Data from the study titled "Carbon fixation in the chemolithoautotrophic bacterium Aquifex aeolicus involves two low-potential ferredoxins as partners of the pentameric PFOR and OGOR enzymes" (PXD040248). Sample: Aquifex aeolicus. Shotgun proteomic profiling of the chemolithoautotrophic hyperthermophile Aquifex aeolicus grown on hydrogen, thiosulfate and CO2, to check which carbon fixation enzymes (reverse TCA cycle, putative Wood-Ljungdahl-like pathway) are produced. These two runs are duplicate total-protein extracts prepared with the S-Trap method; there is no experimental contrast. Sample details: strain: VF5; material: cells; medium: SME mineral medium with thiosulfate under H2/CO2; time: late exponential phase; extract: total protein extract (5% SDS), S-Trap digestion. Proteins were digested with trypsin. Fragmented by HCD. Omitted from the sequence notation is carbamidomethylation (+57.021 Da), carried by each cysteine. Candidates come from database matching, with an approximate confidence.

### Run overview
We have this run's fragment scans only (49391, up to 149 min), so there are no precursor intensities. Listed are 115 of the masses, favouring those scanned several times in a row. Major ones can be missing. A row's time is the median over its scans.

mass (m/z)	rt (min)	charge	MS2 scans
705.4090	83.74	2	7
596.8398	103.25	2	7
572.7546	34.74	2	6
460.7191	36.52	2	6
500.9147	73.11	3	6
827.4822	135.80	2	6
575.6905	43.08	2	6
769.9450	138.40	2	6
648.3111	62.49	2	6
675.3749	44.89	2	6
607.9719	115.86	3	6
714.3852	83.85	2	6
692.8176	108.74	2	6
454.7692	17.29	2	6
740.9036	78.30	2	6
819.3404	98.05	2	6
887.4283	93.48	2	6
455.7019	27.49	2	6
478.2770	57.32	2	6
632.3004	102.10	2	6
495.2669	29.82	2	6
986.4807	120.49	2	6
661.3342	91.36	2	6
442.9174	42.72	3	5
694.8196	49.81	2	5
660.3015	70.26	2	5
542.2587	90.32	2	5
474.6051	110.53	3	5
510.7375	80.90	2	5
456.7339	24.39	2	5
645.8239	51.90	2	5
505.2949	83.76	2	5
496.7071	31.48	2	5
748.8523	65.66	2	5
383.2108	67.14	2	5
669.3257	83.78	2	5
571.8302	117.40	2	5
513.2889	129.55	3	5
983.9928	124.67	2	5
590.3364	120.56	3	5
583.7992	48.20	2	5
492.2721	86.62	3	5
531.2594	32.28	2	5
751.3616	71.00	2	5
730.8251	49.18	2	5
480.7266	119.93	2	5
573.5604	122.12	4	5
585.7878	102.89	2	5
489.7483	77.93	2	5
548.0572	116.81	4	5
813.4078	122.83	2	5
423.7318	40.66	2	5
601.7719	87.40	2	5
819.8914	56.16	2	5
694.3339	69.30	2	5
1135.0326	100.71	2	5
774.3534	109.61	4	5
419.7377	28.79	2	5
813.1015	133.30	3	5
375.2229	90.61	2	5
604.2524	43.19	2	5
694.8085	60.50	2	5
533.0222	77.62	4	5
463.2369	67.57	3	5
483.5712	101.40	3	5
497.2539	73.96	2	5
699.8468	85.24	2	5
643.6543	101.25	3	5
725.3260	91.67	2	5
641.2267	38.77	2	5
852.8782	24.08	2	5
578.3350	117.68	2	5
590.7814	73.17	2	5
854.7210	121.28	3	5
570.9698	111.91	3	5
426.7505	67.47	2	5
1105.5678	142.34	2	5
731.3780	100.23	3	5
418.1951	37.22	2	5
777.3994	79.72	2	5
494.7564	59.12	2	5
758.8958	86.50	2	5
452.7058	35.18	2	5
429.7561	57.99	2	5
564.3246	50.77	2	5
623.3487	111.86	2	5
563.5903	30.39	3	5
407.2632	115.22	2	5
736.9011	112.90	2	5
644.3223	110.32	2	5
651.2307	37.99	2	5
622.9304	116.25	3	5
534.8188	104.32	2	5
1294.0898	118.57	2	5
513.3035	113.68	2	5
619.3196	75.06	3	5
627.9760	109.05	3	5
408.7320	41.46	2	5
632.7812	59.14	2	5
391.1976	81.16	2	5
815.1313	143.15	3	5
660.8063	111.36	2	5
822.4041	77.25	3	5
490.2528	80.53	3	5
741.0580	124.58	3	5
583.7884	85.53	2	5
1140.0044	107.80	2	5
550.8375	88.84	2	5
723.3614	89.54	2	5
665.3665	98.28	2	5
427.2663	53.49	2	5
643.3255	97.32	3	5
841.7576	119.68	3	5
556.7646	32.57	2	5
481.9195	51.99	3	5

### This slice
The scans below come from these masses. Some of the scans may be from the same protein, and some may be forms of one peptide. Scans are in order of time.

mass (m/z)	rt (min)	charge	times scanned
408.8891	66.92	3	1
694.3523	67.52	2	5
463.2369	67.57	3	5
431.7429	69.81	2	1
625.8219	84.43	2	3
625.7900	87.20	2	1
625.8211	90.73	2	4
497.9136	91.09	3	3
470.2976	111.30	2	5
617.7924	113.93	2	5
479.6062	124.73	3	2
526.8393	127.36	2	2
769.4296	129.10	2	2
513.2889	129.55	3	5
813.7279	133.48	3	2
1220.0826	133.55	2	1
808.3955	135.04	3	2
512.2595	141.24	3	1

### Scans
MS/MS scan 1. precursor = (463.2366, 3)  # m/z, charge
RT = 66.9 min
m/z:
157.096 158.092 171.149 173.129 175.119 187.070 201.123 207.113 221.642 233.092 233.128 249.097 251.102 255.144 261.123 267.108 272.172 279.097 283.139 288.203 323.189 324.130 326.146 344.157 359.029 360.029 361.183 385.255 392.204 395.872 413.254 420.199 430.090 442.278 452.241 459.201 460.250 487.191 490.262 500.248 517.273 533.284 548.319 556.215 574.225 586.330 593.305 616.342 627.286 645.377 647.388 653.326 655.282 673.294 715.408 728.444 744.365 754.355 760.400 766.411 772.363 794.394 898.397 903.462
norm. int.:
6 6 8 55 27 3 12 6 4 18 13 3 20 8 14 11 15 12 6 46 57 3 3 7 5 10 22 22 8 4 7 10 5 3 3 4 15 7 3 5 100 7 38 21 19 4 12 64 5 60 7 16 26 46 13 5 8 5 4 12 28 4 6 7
Fragment matches:
y(1) +R 175.12
y(3) +GE 361.18
y(4) +V 460.25
y(5) +G 517.27
y(6) +V 616.34
y(7) +V 715.41
b(2) +HE 267.11
b(3) +G 324.13
b(4) +Y 487.19
b(5) +S 574.23
b(6) +V 673.29
b(7) +V 772.36
y(1)-NH3 158.09
y(3)-NH3 344.16
y(5)-NH3 500.25
b(2)-H2O 249.10
b(5)-H2O 556.22
b(6)-H2O 655.28
b(7)-H2O 754.36
a(4) 459.20
a(7) 744.37
int(VG) 157.10
int(EG) 187.07
int(YS-H2O) 233.09
int(YS) 251.10
Top candidate: HEGYSVVVGVGER
ID confidence: 99%

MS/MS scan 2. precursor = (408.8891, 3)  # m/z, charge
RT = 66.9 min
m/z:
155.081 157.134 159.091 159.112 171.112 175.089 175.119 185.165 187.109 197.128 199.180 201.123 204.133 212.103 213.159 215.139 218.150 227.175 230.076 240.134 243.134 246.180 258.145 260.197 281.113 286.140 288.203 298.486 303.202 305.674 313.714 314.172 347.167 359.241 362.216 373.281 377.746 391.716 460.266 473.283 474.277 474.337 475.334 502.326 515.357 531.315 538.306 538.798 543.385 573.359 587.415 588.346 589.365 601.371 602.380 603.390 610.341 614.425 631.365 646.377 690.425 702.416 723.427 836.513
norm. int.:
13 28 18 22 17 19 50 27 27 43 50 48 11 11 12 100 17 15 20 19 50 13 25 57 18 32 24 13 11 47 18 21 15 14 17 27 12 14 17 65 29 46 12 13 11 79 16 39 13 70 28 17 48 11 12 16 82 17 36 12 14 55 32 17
Fragment matches:
y(1) +R 175.12
y(3) +IA 359.24
y(4) +N 473.28
y(5) +H 610.34
y(5)^2 305.67
y(6) +I 723.43
y(6)^2 362.22
y(7) +L 836.51
y(8)-H2O^2 474.28
y(9)-H2O^2 538.31
y(9)-NH3^2 538.80
Top candidate: MQELIHNIAR
ID confidence: 99%

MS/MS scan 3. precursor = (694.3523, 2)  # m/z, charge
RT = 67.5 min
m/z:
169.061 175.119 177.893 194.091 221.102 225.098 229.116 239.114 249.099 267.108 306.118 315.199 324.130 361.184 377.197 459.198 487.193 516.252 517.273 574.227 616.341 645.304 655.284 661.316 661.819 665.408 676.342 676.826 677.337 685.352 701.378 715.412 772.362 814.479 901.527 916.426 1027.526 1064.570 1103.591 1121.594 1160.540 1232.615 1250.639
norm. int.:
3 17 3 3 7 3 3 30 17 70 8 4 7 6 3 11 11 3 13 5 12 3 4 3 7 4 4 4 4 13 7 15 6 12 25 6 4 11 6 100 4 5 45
The same neutral mass as scan 1, in a different charge state. Recurring here: scan 1's b(4), b(5), b(7), y(1), y(3), y(5), y(6) and y(7).
Fragment matches:
y(1) +R 175.12
y(3) +GE 361.18
y(5) +GV 517.27
y(6) +V 616.34
y(7) +V 715.41
y(8) +V 814.48
y(10) +YS 1064.57
y(11) +G 1121.59
y(12) +E 1250.64
b(2) +HE 267.11
b(3) +G 324.13
b(4) +Y 487.19
b(5) +S 574.23
b(7) +VV 772.36
b(10) +VGV 1027.53
y(11)-H2O 1103.59
y(12)-H2O 1232.62
b(2)-H2O 249.10
b(3)-H2O 306.12
b(6)-H2O 655.28
a(2) 239.11
a(4) 459.20
p-H2O^2 685.35
Top candidate: HEGYSVVVGVGER
ID confidence: 99%

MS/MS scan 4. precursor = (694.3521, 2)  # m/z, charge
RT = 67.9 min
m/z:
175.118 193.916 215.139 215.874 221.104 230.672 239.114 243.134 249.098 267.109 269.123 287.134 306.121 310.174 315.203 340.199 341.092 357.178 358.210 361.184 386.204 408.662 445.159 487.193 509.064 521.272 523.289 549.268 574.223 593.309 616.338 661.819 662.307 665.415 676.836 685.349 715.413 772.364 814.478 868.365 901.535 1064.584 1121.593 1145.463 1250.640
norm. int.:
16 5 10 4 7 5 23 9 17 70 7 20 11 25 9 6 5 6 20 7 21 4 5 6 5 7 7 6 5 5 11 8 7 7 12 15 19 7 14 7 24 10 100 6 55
The same precursor as scan 3 and at about the same time. Recurring here: that scan's y(1), y(3), y(6), y(7), y(8), y(10), y(11) and y(12).
Fragment matches:
y(1) +R 175.12
y(3) +GE 361.18
y(6) +VGV 616.34
y(7) +V 715.41
y(7)^2 358.21
y(8) +V 814.48
y(10) +YS 1064.58
y(11) +G 1121.59
y(12) +E 1250.64
b(2) +HE 267.11
b(4) +GY 487.19
b(5) +S 574.22
b(7) +VV 772.36
y(2)-NH3 287.13
b(2)-H2O 249.10
b(3)-H2O 306.12
a(2) 239.11
p-H2O^2 685.35
Top candidate: HEGYSVVVGVGER
ID confidence: 99%

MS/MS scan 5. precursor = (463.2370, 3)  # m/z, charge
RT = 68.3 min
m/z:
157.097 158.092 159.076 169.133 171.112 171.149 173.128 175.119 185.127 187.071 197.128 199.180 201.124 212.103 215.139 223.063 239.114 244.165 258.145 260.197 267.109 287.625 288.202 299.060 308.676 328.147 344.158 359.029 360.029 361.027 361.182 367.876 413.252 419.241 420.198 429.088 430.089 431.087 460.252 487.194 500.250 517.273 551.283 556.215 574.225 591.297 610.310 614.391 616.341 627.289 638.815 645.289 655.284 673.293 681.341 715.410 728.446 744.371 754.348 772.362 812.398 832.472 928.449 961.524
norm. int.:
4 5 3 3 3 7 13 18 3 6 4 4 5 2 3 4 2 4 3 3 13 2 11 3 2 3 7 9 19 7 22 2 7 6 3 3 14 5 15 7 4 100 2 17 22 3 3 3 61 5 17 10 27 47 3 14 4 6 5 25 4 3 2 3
The same neutral mass as scan 4, at another charge and at about the same time. Shared peaks include that scan's b(2), b(4), b(5), b(7), y(1), y(3), y(6) and y(7).
Fragment matches:
y(1) +R 175.12
y(3) +GE 361.18
y(4) +V 460.25
y(5) +G 517.27
y(6) +V 616.34
y(6)^2 308.68
y(7) +V 715.41
b(2) +HE 267.11
b(4) +GY 487.19
b(5) +S 574.23
b(6) +V 673.29
b(7) +V 772.36
b(9) +VG 928.45
y(1)-NH3 158.09
y(3)-NH3 344.16
y(5)-NH3 500.25
b(5)-H2O 556.22
b(6)-H2O 655.28
b(6)-H2O^2 328.15
b(7)-H2O 754.35
a(2) 239.11
a(7) 744.37
int(VG) 157.10
int(EG-CO) 159.08
int(EG) 187.07
Top candidate: HEGYSVVVGVGER
ID confidence: 99%

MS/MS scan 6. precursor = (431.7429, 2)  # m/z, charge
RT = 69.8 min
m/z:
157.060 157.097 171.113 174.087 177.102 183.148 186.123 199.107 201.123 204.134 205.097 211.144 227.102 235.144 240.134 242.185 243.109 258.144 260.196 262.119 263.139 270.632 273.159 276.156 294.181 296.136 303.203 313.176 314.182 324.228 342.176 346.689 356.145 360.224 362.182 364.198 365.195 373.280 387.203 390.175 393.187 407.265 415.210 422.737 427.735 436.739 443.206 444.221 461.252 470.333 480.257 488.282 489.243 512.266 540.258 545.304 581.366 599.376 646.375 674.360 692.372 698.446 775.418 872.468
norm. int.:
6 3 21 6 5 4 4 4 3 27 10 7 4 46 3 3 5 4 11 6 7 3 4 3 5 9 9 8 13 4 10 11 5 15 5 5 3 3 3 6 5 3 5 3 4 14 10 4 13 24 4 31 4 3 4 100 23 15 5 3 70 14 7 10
Fragment matches:
y(2) +GK 204.13
y(3) +V 303.20
y(4) +G 360.22
y(6) +GA 488.28
y(7) +G 545.30
y(7)^2 273.16
y(8) +F 692.37
y(8)^2 346.69
b(2) +GL 171.11
y(2)-H2O 186.12
p-H2O^2 422.74
int(GV) 157.10
int(FG-CO) 177.10
int(FG) 205.10
int(GGAG) 243.11
int(FGG) 262.12
Top candidate: GLFGGAGVGK
ID confidence: 99%

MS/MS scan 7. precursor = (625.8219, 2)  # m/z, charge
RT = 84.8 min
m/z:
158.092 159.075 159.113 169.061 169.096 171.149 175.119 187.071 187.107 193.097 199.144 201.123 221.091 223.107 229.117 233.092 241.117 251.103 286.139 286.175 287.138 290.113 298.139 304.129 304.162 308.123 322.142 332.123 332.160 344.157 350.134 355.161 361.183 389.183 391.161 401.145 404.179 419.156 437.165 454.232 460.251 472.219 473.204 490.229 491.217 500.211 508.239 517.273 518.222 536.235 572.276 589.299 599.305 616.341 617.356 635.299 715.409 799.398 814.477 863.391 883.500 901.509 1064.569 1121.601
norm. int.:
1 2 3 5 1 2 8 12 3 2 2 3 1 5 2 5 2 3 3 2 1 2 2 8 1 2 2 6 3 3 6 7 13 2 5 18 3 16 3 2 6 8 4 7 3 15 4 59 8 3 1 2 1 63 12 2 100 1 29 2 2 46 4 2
Relative to scan 1, this peptide measures about 137.06 Da lighter. Shared peaks include that scan's y(1), y(3), y(4), y(5), y(6) and y(7). Shifted by that mass: scan 1's b(3) to 187.07 (b(2) here), b(4) to 350.13 (b(3) here), b(5) to 437.17 (b(4) here), b(6) to 536.24 (b(5) here), b(7) to 635.30 (b(6) here).
Fragment matches:
y(1) +R 175.12
y(2) +E 304.16
y(3) +G 361.18
y(4) +V 460.25
y(5) +G 517.27
y(6) +V 616.34
y(7) +V 715.41
y(8) +V 814.48
y(9) +S 901.51
y(10) +Y 1064.57
y(11) +G 1121.60
b(2) +EG 187.07
b(3) +Y 350.13
b(4) +S 437.17
b(5) +V 536.24
b(6) +V 635.30
y(1)-NH3 158.09
y(2)-NH3 287.14
y(3)-NH3 344.16
y(9)-H2O 883.50
b(2)-H2O 169.06
b(3)-H2O 332.12
b(4)-H2O 419.16
b(5)-H2O 518.22
a(2) 159.08
a(3) 322.14
a(5) 508.24
int(SV-CO) 159.11
int(SV-H2O) 169.10
int(VV-CO) 171.15
int(SV) 187.11
int(GY-CO) 193.10
int(VV) 199.14
int(GY) 221.09
int(YS-CO) 223.11
int(YS-H2O) 233.09
int(YS) 251.10
int(VGE) 286.14
int(SVV) 286.18
int(GYS-H2O) 290.11
int(GYS) 308.12
Top candidate: EGYSVVVGVGER
ID confidence: 99%

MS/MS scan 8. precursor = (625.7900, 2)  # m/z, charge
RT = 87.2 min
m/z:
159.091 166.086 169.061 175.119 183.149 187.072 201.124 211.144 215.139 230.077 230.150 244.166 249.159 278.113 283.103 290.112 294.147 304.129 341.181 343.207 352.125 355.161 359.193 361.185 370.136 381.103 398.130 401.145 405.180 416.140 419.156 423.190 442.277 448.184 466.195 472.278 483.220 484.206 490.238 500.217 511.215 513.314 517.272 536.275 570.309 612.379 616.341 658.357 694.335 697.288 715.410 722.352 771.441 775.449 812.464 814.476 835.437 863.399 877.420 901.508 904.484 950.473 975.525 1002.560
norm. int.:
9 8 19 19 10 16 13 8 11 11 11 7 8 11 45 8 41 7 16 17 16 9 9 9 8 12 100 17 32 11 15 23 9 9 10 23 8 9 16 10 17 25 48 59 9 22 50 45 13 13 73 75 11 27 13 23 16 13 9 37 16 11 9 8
Fragment matches:
y(2) +M(ox)K 294.15
y(3) +E 423.19
y(4) +L 536.28
y(5) +W 722.35
y(6) +L 835.44
b(2) +EG 187.07
b(4) +ND 416.14
y(2)-CH4SO 230.15
y(3)-CH4SO 359.19
y(3)-H2O 405.18
y(4)-CH4SO 472.28
y(5)-CH4SO 658.36
y(6)-CH4SO 771.44
b(2)-H2O 169.06
b(3)-H2O 283.10
b(4)-H2O 398.13
b(5)-H2O 511.22
b(6)-H2O 697.29
Imm-W 159.09
Top candidate: EGNDLWLEM(ox)K
ID confidence: 99%

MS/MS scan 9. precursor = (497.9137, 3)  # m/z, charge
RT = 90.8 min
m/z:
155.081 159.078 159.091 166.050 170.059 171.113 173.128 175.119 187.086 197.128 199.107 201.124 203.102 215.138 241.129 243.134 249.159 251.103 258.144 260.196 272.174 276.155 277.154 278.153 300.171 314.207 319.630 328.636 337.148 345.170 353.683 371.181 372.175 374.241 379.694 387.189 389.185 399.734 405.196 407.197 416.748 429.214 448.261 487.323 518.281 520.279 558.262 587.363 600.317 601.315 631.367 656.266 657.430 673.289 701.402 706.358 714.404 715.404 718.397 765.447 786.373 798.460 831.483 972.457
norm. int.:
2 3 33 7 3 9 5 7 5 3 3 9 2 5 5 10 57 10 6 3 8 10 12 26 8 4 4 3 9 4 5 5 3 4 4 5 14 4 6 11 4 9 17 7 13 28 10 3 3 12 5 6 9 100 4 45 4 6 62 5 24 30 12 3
Fragment matches:
y(2) +MK 278.15
y(3) +E 407.20
y(4) +L 520.28
y(5) +W 706.36
y(5)^2 353.68
b(5) 558.26
b(6) +D 673.29
b(6)^2 337.15
b(7) +L 786.37
b(8) +W 972.46
y(3)-H2O 389.19
y(5)-NH3^2 345.17
b(2)-NH3 241.13
b(6)-NH3 656.27
b(6)-NH3^2 328.64
int(LE-CO) 215.14
int(LE) 243.13
int(LW-CO) 272.17
int(LW) 300.17
int(WLE) 429.21
Imm-W 159.09
Top candidate: TREGNDLWLEMK
ID confidence: 99%
Further peaks fit a co-eluting peptide: YLSILEEK, 2+, precursor 497.78. Ions: y(2) 276.16, b(2) 277.15, y(3) 405.20, y(4) 518.28, y(5) 631.37, y(6) 718.40, y(7) 831.48

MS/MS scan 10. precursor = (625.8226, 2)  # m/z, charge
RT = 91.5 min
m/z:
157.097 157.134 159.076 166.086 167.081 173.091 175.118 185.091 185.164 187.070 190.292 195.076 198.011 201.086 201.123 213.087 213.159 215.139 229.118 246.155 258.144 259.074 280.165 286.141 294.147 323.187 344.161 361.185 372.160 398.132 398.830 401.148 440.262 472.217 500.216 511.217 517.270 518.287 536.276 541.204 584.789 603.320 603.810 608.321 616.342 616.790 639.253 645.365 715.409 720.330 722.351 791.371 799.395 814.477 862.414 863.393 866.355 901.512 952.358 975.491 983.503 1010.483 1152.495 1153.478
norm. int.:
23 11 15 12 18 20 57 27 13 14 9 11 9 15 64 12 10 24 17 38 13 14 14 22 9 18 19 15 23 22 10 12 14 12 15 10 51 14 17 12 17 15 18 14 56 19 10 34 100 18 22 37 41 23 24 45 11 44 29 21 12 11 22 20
The same precursor as scan 7, but 7 min later. The peaks in common include scan 7's b(2), y(1), y(3), y(5), y(6), y(7), y(8) and y(9).
Fragment matches:
y(1) +R 175.12
y(3) +GE 361.19
y(5) +GV 517.27
y(6) +V 616.34
y(7) +V 715.41
y(8) +V 814.48
y(9) +S 901.51
b(2) +EG 187.07
y(3)-NH3 344.16
a(2) 159.08
int(VGE) 286.14
Top candidate: EGYSVVVGVGER
ID confidence: 99%

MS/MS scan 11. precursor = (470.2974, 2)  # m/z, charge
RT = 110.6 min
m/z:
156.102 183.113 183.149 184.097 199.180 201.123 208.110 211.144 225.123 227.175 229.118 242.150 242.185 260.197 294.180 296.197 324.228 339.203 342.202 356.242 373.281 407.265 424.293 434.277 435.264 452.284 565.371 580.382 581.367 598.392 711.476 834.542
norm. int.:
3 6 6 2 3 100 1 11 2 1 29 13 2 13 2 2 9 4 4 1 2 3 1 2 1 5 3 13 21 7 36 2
Fragment matches:
y(2) +IK 260.20
y(3) +I 373.28
y(5) +QP 598.39
y(6) +L 711.48
y(6)^2 356.24
b(2) +DL 229.12
b(3) +L 342.20
y(2)-H2O 242.19
y(5)-NH3 581.37
a(2) 201.12
int(PI-CO) 183.15
int(LL-CO) 199.18
int(PI) 211.14
int(LL) 227.18
int(LQ) 242.15
int(PII) 324.23
int(LQP) 339.20
int(LLQP) 452.28
Top candidate: DLLQPIIK
ID confidence: 95%

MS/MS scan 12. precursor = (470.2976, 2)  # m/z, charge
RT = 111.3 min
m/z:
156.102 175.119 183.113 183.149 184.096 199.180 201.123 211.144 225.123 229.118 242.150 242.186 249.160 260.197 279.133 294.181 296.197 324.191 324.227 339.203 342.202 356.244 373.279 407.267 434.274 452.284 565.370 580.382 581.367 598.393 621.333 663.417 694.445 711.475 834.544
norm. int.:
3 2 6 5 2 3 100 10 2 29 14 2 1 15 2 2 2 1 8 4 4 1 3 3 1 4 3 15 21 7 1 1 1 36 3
The same precursor as scan 11. Recurring here: scan 11's b(2), b(3), y(2), y(3), y(5), y(6) and y(6)^2.
Fragment matches:
y(2) +IK 260.20
y(3) +I 373.28
y(5) +QP 598.39
y(6) +L 711.48
y(6)^2 356.24
b(2) +DL 229.12
b(3) +L 342.20
y(2)-H2O 242.19
y(5)-NH3 581.37
y(6)-NH3 694.45
b(3)-H2O 324.19
a(2) 201.12
int(PI-CO) 183.15
int(PI) 211.14
int(LQ) 242.15
int(PII) 324.23
int(LQP) 339.20
int(LLQP) 452.28
Top candidate: DLLQPIIK
ID confidence: 95%

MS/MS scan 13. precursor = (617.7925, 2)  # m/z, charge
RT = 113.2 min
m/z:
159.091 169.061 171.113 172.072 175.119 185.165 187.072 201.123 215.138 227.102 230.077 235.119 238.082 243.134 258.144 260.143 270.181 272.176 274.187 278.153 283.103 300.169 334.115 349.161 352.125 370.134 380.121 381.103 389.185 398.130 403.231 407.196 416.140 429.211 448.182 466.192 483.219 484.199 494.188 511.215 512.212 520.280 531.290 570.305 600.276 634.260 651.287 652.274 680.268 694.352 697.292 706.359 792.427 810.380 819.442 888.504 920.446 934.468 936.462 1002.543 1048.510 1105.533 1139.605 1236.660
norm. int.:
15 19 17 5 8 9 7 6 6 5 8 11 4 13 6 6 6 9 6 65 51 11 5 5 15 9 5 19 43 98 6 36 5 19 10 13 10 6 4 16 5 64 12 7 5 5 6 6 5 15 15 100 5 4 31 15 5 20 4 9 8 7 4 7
Against scan 8, the neutral mass is about 15.99 Da lighter. The peaks in common include scan 8's b(2) and b(4). Shifted by that mass: scan 8's y(2) to 278.15, y(3) to 407.20, y(4) to 520.28, y(5) to 706.36, y(6) to 819.44.
Fragment matches:
y(2) +MK 278.15
y(3) +E 407.20
y(4) +L 520.28
y(5) +W 706.36
y(6) +L 819.44
y(7) +D 934.47
y(8) +N 1048.51
y(9) +G 1105.53
b(2) +EG 187.07
b(4) +ND 416.14
y(2)-H2O 260.14
y(3)-H2O 389.19
b(2)-H2O 169.06
b(3)-H2O 283.10
b(4)-H2O 398.13
b(5)-H2O 511.22
b(6)-H2O 697.29
b(7)-H2O 810.38
int(GN) 172.07
int(LE-CO) 215.14
int(ND) 230.08
int(LE) 243.13
int(LW-CO) 272.18
int(LW) 300.17
int(WLE) 429.21
Imm-W 159.09
Top candidate: EGNDLWLEMK
ID confidence: 99%
Further peaks fit a co-eluting peptide: AVVISFPHNPTTITVEK, 3+, precursor 618.34. Ions: b(2) 171.11, b(3) 270.18, y(8) 888.50, y(9) 1002.54, y(10) 1139.61, y(11) 1236.66

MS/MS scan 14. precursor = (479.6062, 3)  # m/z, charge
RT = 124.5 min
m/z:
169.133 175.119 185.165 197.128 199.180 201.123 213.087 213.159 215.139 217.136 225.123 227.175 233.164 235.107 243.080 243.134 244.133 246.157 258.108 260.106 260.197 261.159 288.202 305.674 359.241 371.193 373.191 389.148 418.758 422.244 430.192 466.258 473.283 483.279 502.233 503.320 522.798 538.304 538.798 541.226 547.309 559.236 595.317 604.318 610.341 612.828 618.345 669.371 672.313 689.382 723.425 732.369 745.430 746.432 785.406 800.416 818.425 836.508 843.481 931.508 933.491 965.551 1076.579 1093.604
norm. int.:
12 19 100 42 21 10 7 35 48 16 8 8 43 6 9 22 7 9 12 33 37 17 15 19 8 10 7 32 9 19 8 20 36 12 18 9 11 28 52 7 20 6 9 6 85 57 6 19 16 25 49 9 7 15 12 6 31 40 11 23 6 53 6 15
Against scan 2, this peptide measures about 212.15 Da heavier. The peaks in common include that scan's y(1), y(3), y(4), y(5), y(5)^2, y(6) and y(7).
Fragment matches:
y(1) +R 175.12
y(2) +A 246.16
y(3) +I 359.24
y(4) +N 473.28
y(5) +H 610.34
y(5)^2 305.67
y(6) +I 723.43
y(7) +L 836.51
y(7)^2 418.76
y(8) +E 965.55
y(8)^2 483.28
y(9) +Q 1093.60
y(9)^2 547.31
y(10)^2 +M 612.83
y(11)^2 +L 669.37
b(2) +VL 213.16
y(9)-NH3 1076.58
y(9)-H2O^2 538.30
y(9)-NH3^2 538.80
y(10)-NH3^2 604.32
a(2) 185.17
int(LI-CO) 199.18
int(EL-CO) 215.14
int(EL-H2O) 225.12
int(LI) 227.18
int(EL) 243.13
int(QE) 258.11
int(MQ) 260.11
int(QEL) 371.19
int(LMQ) 373.19
int(MQE) 389.15
int(LMQE) 502.23
Top candidate: VLMQELIHNIAR
ID confidence: 99%

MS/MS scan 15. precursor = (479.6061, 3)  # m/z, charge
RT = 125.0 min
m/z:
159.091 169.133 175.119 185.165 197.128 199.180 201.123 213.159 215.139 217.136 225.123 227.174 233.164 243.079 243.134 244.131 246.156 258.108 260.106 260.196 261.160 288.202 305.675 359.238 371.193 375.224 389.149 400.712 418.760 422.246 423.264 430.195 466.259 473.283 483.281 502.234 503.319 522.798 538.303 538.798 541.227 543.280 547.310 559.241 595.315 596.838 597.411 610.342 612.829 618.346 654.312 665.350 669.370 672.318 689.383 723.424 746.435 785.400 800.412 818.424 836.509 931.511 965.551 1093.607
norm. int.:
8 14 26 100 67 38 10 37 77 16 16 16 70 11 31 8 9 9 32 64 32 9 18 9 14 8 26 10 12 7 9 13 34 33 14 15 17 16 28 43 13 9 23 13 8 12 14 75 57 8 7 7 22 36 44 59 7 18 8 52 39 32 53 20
Same precursor as scan 14 and at about the same time. Shared peaks include that scan's y(7), y(7)^2, y(8), y(8)^2, y(9), y(9)^2, y(10)^2 and y(11)^2.
Fragment matches:
y(1) +R 175.12
y(2) +A 246.16
y(3) +I 359.24
y(4) +N 473.28
y(5) +H 610.34
y(5)^2 305.68
y(6) +I 723.42
y(7) +L 836.51
y(7)^2 418.76
y(8) +E 965.55
y(8)^2 483.28
y(9) +Q 1093.61
y(9)^2 547.31
y(10)^2 +M 612.83
y(11)^2 +L 669.37
b(2) +VL 213.16
y(9)-H2O^2 538.30
y(9)-NH3^2 538.80
a(2) 185.17
int(LI-CO) 199.18
int(EL-CO) 215.14
int(EL-H2O) 225.12
int(LI) 227.17
int(EL) 243.13
int(QE) 258.11
int(MQ) 260.11
int(QEL) 371.19
int(MQE) 389.15
int(LMQE) 502.23
Top candidate: VLMQELIHNIAR
ID confidence: 99%

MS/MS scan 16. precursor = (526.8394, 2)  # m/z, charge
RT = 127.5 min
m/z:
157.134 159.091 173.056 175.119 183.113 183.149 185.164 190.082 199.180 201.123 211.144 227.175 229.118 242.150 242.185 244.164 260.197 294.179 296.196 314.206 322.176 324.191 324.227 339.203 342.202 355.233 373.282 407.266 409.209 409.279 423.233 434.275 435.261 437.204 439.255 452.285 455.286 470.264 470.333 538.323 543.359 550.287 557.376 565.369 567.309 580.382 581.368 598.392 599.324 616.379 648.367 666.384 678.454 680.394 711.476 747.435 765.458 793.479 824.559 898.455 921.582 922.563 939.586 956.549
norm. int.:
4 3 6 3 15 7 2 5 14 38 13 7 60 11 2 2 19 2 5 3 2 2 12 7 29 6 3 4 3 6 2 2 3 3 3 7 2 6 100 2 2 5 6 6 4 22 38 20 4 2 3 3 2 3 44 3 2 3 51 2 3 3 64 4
Compared with scan 12, the neutral mass is about 113.08 Da heavier. The peaks in common include scan 12's y(2), y(3), y(5) and y(6). Shifted by that mass: scan 12's b(2) to 342.20 (b(3) here), b(3) to 455.29 (b(4) here).
Fragment matches:
y(2) +IK 260.20
y(3) +I 373.28
y(4) +P 470.33
y(5) +Q 598.39
y(6) +L 711.48
y(7) +L 824.56
y(8) +D 939.59
b(2) +ID 229.12
b(3) +L 342.20
b(4) +L 455.29
b(6) +QP 680.39
b(7) +I 793.48
y(2)-H2O 242.19
y(5)-NH3 581.37
y(8)-H2O 921.58
y(8)-NH3 922.56
b(3)-H2O 324.19
a(2) 201.12
a(3) 314.21
int(PI-CO) 183.15
int(LL-CO) 199.18
int(PI) 211.14
int(LL) 227.18
int(LQ) 242.15
int(PII) 324.23
int(LQP) 339.20
int(LLQ) 355.23
int(LLQP) 452.29
int(DLLQ) 470.26
Top candidate: IDLLQPIIK
ID confidence: 99%

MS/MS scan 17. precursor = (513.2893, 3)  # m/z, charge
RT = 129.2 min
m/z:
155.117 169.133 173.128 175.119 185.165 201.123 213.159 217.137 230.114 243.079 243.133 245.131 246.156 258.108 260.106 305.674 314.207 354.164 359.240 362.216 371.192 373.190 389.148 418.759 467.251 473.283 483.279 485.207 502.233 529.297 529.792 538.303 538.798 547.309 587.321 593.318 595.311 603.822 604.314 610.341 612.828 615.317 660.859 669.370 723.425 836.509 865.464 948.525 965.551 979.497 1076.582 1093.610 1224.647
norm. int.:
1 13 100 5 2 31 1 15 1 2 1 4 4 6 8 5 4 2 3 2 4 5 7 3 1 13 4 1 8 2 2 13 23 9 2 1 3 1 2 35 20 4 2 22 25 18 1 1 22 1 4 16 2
Relative to scan 14, this peptide measures about 101.05 Da heavier. Shared peaks include scan 14's y(7), y(7)^2, y(8), y(8)^2, y(9), y(9)^2, y(10)^2 and y(11)^2. Moved by the same mass: scan 14's b(2) to 314.21 (b(3) here).
Fragment matches:
y(1) +R 175.12
y(2) +A 246.16
y(3) +I 359.24
y(4) +N 473.28
y(5) +H 610.34
y(5)^2 305.67
y(6) +I 723.43
y(6)^2 362.22
y(7) +L 836.51
y(7)^2 418.76
y(8) +E 965.55
y(8)^2 483.28
y(9) +Q 1093.61
y(9)^2 547.31
y(10) +M 1224.65
y(10)^2 612.83
y(11)^2 +L 669.37
b(2) +TV 201.12
b(3) +L 314.21
y(5)-NH3 593.32
y(8)-NH3 948.53
y(9)-NH3 1076.58
y(9)-H2O^2 538.30
y(9)-NH3^2 538.80
y(10)-H2O^2 603.82
y(10)-NH3^2 604.31
y(11)-NH3^2 660.86
a(2) 173.13
int(VL-CO) 185.17
int(VL) 213.16
int(LM-CO) 217.14
int(QE-CO) 230.11
int(EL) 243.13
int(LM) 245.13
int(QE) 258.11
int(MQ) 260.11
int(QEL) 371.19
int(LMQ) 373.19
int(MQE) 389.15
int(LMQE) 502.23
Top candidate: TVLMQELIHNIAR
ID confidence: 99%

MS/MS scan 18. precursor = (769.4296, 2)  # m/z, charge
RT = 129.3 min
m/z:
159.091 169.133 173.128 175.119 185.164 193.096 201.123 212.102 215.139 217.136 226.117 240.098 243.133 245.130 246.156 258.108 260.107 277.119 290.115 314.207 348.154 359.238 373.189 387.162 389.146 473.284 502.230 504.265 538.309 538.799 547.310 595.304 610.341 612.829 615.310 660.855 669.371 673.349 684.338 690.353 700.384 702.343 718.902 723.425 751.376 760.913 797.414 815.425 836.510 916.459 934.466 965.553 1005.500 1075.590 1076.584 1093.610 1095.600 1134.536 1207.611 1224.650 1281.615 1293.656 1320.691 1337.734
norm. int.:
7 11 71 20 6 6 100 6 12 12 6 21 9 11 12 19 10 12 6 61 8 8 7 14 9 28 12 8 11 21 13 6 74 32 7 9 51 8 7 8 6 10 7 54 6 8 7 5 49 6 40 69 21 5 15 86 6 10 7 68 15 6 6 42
The same neutral mass as scan 17, at another charge and at about the same time. Shared peaks include scan 17's y(6), y(7), y(8), y(9), y(9)^2, y(10), y(10)^2 and y(11)^2.
Fragment matches:
y(1) +R 175.12
y(2) +A 246.16
y(3) +I 359.24
y(4) +N 473.28
y(5) +H 610.34
y(6) +I 723.43
y(7) +L 836.51
y(8) +E 965.55
y(9) +Q 1093.61
y(9)^2 547.31
y(10) +M 1224.65
y(10)^2 612.83
y(11) +L 1337.73
y(11)^2 669.37
y(12)^2 +V 718.90
b(2) +TV 201.12
b(3) +L 314.21
b(6) +MQE 702.34
b(7) +L 815.43
y(9)-H2O 1075.59
y(9)-NH3 1076.58
y(9)-NH3^2 538.80
y(11)-NH3^2 660.86
b(6)-H2O 684.34
b(7)-H2O 797.41
a(2) 173.13
p-NH3^2 760.91
int(EL-CO) 215.14
int(LM-CO) 217.14
int(QE-H2O) 240.10
int(EL) 243.13
int(LM) 245.13
int(QE) 258.11
int(MQ) 260.11
int(LMQ) 373.19
int(MQE) 389.15
int(LMQE) 502.23
Top candidate: TVLMQELIHNIAR
ID confidence: 99%

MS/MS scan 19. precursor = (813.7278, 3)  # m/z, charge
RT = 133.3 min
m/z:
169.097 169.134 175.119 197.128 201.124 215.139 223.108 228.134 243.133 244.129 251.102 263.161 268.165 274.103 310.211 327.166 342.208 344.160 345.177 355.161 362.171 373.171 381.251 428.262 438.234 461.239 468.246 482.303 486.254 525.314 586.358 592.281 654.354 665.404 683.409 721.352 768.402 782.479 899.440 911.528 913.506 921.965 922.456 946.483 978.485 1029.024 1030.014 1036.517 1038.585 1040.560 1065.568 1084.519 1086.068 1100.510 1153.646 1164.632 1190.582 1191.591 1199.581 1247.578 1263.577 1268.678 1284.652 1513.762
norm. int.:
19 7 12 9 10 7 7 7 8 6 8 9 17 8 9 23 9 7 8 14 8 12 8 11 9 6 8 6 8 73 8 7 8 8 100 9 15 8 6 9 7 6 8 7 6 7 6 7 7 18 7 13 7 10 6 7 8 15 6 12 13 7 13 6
Fragment matches:
y(1) +R 175.12
y(4) +PGV 428.26
y(5) +P 525.31
y(5)^2 263.16
y(6) +E 654.35
y(7) +N 768.40
y(8) +M 899.44
y(10) +GQ 1084.52
y(11) +Y 1247.58
b(3) +ESG 274.10
b(4) +V 373.17
b(5) +L 486.25
b(9) 946.48
b(4)-H2O 355.16
b(5)-H2O 468.25
a(4) 345.18
int(SGV) 244.13
int(VLP) 310.21
int(PYT-H2O) 344.16
int(PYT) 362.17
int(PYTV) 461.24
Top candidate: ESGVLPYTVM(ox)VYGQMNEPPGVR
ID confidence: 95%
Further peaks fit a co-eluting peptide: APVLTLSLEGGMDIEEVPPDKVK, 3+, precursor 813.10. Ions: b(2) 169.10, b(3) 268.17, b(4) 381.25, y(5) 586.36, y(6) 683.41, y(7) 782.48, b(11) 1038.59, y(9) 1040.56, y(10) 1153.65, y(11) 1268.68, b(13) 1284.65, y(14) 1513.76

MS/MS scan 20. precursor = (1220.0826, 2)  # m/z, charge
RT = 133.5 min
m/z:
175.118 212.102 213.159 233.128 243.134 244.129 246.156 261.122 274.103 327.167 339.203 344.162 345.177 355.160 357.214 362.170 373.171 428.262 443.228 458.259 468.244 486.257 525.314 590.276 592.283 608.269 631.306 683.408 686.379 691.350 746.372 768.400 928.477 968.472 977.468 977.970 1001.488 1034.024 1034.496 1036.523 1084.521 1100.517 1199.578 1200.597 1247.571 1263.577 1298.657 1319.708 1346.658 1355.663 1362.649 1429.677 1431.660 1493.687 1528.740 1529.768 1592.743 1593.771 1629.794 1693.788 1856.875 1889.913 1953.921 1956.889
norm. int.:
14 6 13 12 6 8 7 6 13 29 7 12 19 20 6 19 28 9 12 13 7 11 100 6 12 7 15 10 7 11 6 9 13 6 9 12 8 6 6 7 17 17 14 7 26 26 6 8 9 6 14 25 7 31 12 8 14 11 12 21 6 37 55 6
Same neutral mass as scan 19, at another charge and at about the same time. A modification may sit on another residue here, which would move the fragments between the two sites. Recurring here: scan 19's b(3), b(4), b(5), y(1), y(4), y(5) and y(7).
Fragment matches:
y(1) +R 175.12
y(4) +PGV 428.26
y(5) +P 525.31
y(7) +NE 768.40
y(10) +GQM(ox) 1100.52
y(11) +Y 1263.58
y(12) +V 1362.65
y(13) +M 1493.69
y(14) +V 1592.74
y(15) +T 1693.79
y(16) +Y 1856.88
y(17) +P 1953.92
y(17)^2 977.47
b(3) +ESG 274.10
b(4) +V 373.17
b(5) +L 486.26
b(7) +PY 746.37
y(10)-CH4SO 1036.52
y(11)-CH4SO 1199.58
y(12)-CH4SO 1298.66
y(17)-CH4SO 1889.91
b(4)-H2O 355.16
b(5)-H2O 468.24
b(9)-H2O 928.48
a(4) 345.18
a(5) 458.26
int(VL) 213.16
int(PY-CO) 233.13
int(SGV) 244.13
int(PY) 261.12
int(PYT-H2O) 344.16
int(SGVL) 357.21
int(PYT) 362.17
int(PYTVM) 592.28
int(PYTVMV) 691.35
y(17)^2 iso1 977.97
Top candidate: ESGVLPYTVMVYGQM(ox)NEPPGVR
ID confidence: 90%
Alternative assignments: ESGVLPYTVM(ox)VYGQMNEPPGVR (10%)

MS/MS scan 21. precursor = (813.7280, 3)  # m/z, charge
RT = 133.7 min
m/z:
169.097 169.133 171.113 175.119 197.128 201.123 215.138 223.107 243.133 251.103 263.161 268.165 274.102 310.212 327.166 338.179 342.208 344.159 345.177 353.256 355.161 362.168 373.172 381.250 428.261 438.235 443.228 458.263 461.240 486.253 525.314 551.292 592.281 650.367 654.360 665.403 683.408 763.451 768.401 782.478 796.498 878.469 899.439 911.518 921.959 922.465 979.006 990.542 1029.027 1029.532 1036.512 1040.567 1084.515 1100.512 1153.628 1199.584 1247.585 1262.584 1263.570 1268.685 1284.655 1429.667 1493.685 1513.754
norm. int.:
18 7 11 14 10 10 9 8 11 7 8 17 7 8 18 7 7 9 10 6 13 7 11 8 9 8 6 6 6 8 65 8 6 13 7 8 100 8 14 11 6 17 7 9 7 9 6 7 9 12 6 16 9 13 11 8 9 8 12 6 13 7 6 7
The same precursor as scan 19 and at about the same time. Recurring here: scan 19's y(4), y(5), y(5)^2, y(6), y(7), y(8), y(10) and y(11).
Fragment matches:
y(1) +R 175.12
y(4) +PGV 428.26
y(5) +P 525.31
y(5)^2 263.16
y(6) +E 654.36
y(7) +N 768.40
y(8) +M 899.44
y(10) +GQ 1084.52
y(11) +Y 1247.59
y(13) +M(ox)V 1493.69
b(3) +ESG 274.10
b(4) +V 373.17
b(5) +L 486.25
b(4)-H2O 355.16
b(10)-CH4SO 1029.53
a(4) 345.18
a(5) 458.26
int(VLP) 310.21
int(PYT-H2O) 344.16
int(PYT) 362.17
int(PYTV) 461.24
Top candidate: ESGVLPYTVM(ox)VYGQMNEPPGVR
ID confidence: 70%
Alternative assignments: ESGVLPYTVMVYGQM(ox)NEPPGVR (30%)
Further peaks fit a co-eluting peptide: APVLTLSLEGGMDIEEVPPDKVK, 3+, precursor 813.10. Ions: b(2) 169.10, b(3) 268.17, b(4) 381.25, y(6) 683.41, y(7) 782.48, y(8) 911.52, y(9) 1040.57, b(13) 1284.66, y(14) 1513.75

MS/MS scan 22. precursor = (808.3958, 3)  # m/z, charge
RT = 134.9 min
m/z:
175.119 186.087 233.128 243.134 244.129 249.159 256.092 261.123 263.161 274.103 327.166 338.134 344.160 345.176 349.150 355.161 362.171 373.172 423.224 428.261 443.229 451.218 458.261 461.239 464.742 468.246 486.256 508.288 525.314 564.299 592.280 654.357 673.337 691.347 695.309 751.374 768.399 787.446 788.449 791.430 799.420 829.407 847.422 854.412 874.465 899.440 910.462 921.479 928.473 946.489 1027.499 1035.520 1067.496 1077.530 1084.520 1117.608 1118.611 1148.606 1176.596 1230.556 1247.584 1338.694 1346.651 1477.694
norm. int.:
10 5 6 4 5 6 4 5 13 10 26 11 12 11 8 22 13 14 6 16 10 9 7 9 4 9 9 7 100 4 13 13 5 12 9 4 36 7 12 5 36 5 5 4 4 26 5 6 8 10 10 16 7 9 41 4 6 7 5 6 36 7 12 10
Compared with scan 20, the neutral mass is about 15.99 Da lighter. Recurring here: scan 20's b(3), b(4), b(5), y(1), y(4), y(5) and y(7). Moved by the same mass: scan 20's y(10) to 1084.52, y(11) to 1247.58, y(12) to 1346.65, y(13) to 1477.69.
Fragment matches:
y(1) +R 175.12
y(4) +PGV 428.26
y(5) +P 525.31
y(5)^2 263.16
y(6) +E 654.36
y(7) +N 768.40
y(8) +M 899.44
y(9) +Q 1027.50
y(10) +G 1084.52
y(11) +Y 1247.58
y(12) +V 1346.65
y(13) +M 1477.69
b(3) +ESG 274.10
b(4) +V 373.17
b(5) +L 486.26
b(8) +PYT 847.42
b(9) +V 946.49
b(10) +M 1077.53
b(11) +V 1176.60
y(5)-NH3 508.29
y(7)-NH3 751.37
y(10)-NH3 1067.50
y(11)-NH3 1230.56
b(3)-H2O 256.09
b(4)-H2O 355.16
b(5)-H2O 468.25
b(8)-H2O 829.41
b(9)-H2O 928.47
a(4) 345.18
a(5) 458.26
a(11) 1148.61
int(GQ) 186.09
int(PY-CO) 233.13
int(SGV) 244.13
int(PY) 261.12
int(PYT-H2O) 344.16
int(YGQ) 349.15
int(PYT) 362.17
int(PYTV) 461.24
int(PYTVM) 592.28
int(PYTVMV) 691.35
Top candidate: ESGVLPYTVMVYGQMNEPPGVR
ID confidence: 99%

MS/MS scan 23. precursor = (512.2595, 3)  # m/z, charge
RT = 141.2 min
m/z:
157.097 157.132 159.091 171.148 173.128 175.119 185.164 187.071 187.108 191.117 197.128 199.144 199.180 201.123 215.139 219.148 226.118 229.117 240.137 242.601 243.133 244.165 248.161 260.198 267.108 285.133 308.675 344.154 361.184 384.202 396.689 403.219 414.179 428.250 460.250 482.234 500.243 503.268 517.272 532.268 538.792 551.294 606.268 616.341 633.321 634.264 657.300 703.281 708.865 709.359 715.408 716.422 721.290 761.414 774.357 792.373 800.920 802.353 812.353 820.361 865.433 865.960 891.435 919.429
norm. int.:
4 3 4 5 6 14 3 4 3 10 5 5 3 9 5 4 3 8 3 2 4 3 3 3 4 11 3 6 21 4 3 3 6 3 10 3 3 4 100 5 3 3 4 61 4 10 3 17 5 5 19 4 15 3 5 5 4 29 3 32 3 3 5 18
Compared with scan 3, the neutral mass is about 147.07 Da heavier. Recurring here: scan 3's y(1), y(3), y(5), y(6) and y(7). Shifted by that mass: that scan's b(2) to 414.18 (b(3) here), b(4) to 634.26 (b(5) here), b(5) to 721.29 (b(6) here), b(7) to 919.43 (b(8) here).
Fragment matches:
y(1) +R 175.12
y(3) +GE 361.18
y(4) +V 460.25
y(5) +G 517.27
y(6) +V 616.34
y(6)^2 308.68
y(7) +V 715.41
b(2) +FH 285.13
b(3) +E 414.18
b(5) +GY 634.26
b(6) +S 721.29
b(7) +V 820.36
b(8) +V 919.43
y(3)-NH3 344.15
y(5)-NH3 500.24
b(6)-H2O 703.28
b(7)-H2O 802.35
a(5) 606.27
a(8) 891.44
int(VG) 157.10
int(VV-CO) 171.15
int(EG) 187.07
int(SV) 187.11
int(VV) 199.14
int(HE) 267.11
Top candidate: FHEGYSVVVGVGER
ID confidence: 99%

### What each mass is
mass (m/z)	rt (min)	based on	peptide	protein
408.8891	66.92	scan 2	MQELIHNIAR	atpD
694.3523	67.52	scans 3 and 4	HEGYSVVVGVGER	atpD
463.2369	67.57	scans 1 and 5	HEGYSVVVGVGER	atpD
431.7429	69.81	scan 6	GLFGGAGVGK	atpD
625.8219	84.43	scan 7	EGYSVVVGVGER	atpD
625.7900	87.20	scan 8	EGNDLWLEM(ox)K	atpD
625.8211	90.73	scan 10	EGYSVVVGVGER	atpD
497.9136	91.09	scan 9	TREGNDLWLEMK	atpD
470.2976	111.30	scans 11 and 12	DLLQPIIK	atpD
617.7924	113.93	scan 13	EGNDLWLEMK	atpD
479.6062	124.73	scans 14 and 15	VLMQELIHNIAR	atpD
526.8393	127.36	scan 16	IDLLQPIIK	atpD
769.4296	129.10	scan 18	TVLMQELIHNIAR	atpD
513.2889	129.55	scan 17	TVLMQELIHNIAR	atpD
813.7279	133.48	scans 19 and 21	ESGVLPYTVM(ox)VYGQMNEPPGVR	atpD
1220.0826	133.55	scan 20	ESGVLPYTVMVYGQM(ox)NEPPGVR (site uncertain)	atpD
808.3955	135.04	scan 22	ESGVLPYTVMVYGQMNEPPGVR	atpD
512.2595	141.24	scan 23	FHEGYSVVVGVGER	atpD

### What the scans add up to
- Scans 1, 2, 3, 4, 5, 6, 7, 8, 9, 10, 11, 12, 13, 14, 15, 16, 17, 18, 19, 20, 21, 22 and 23: 12 peptides of ATP synthase subunit beta (atpD, O67828). These scans cover residues 147-155 and 160-230 of its 478 residues.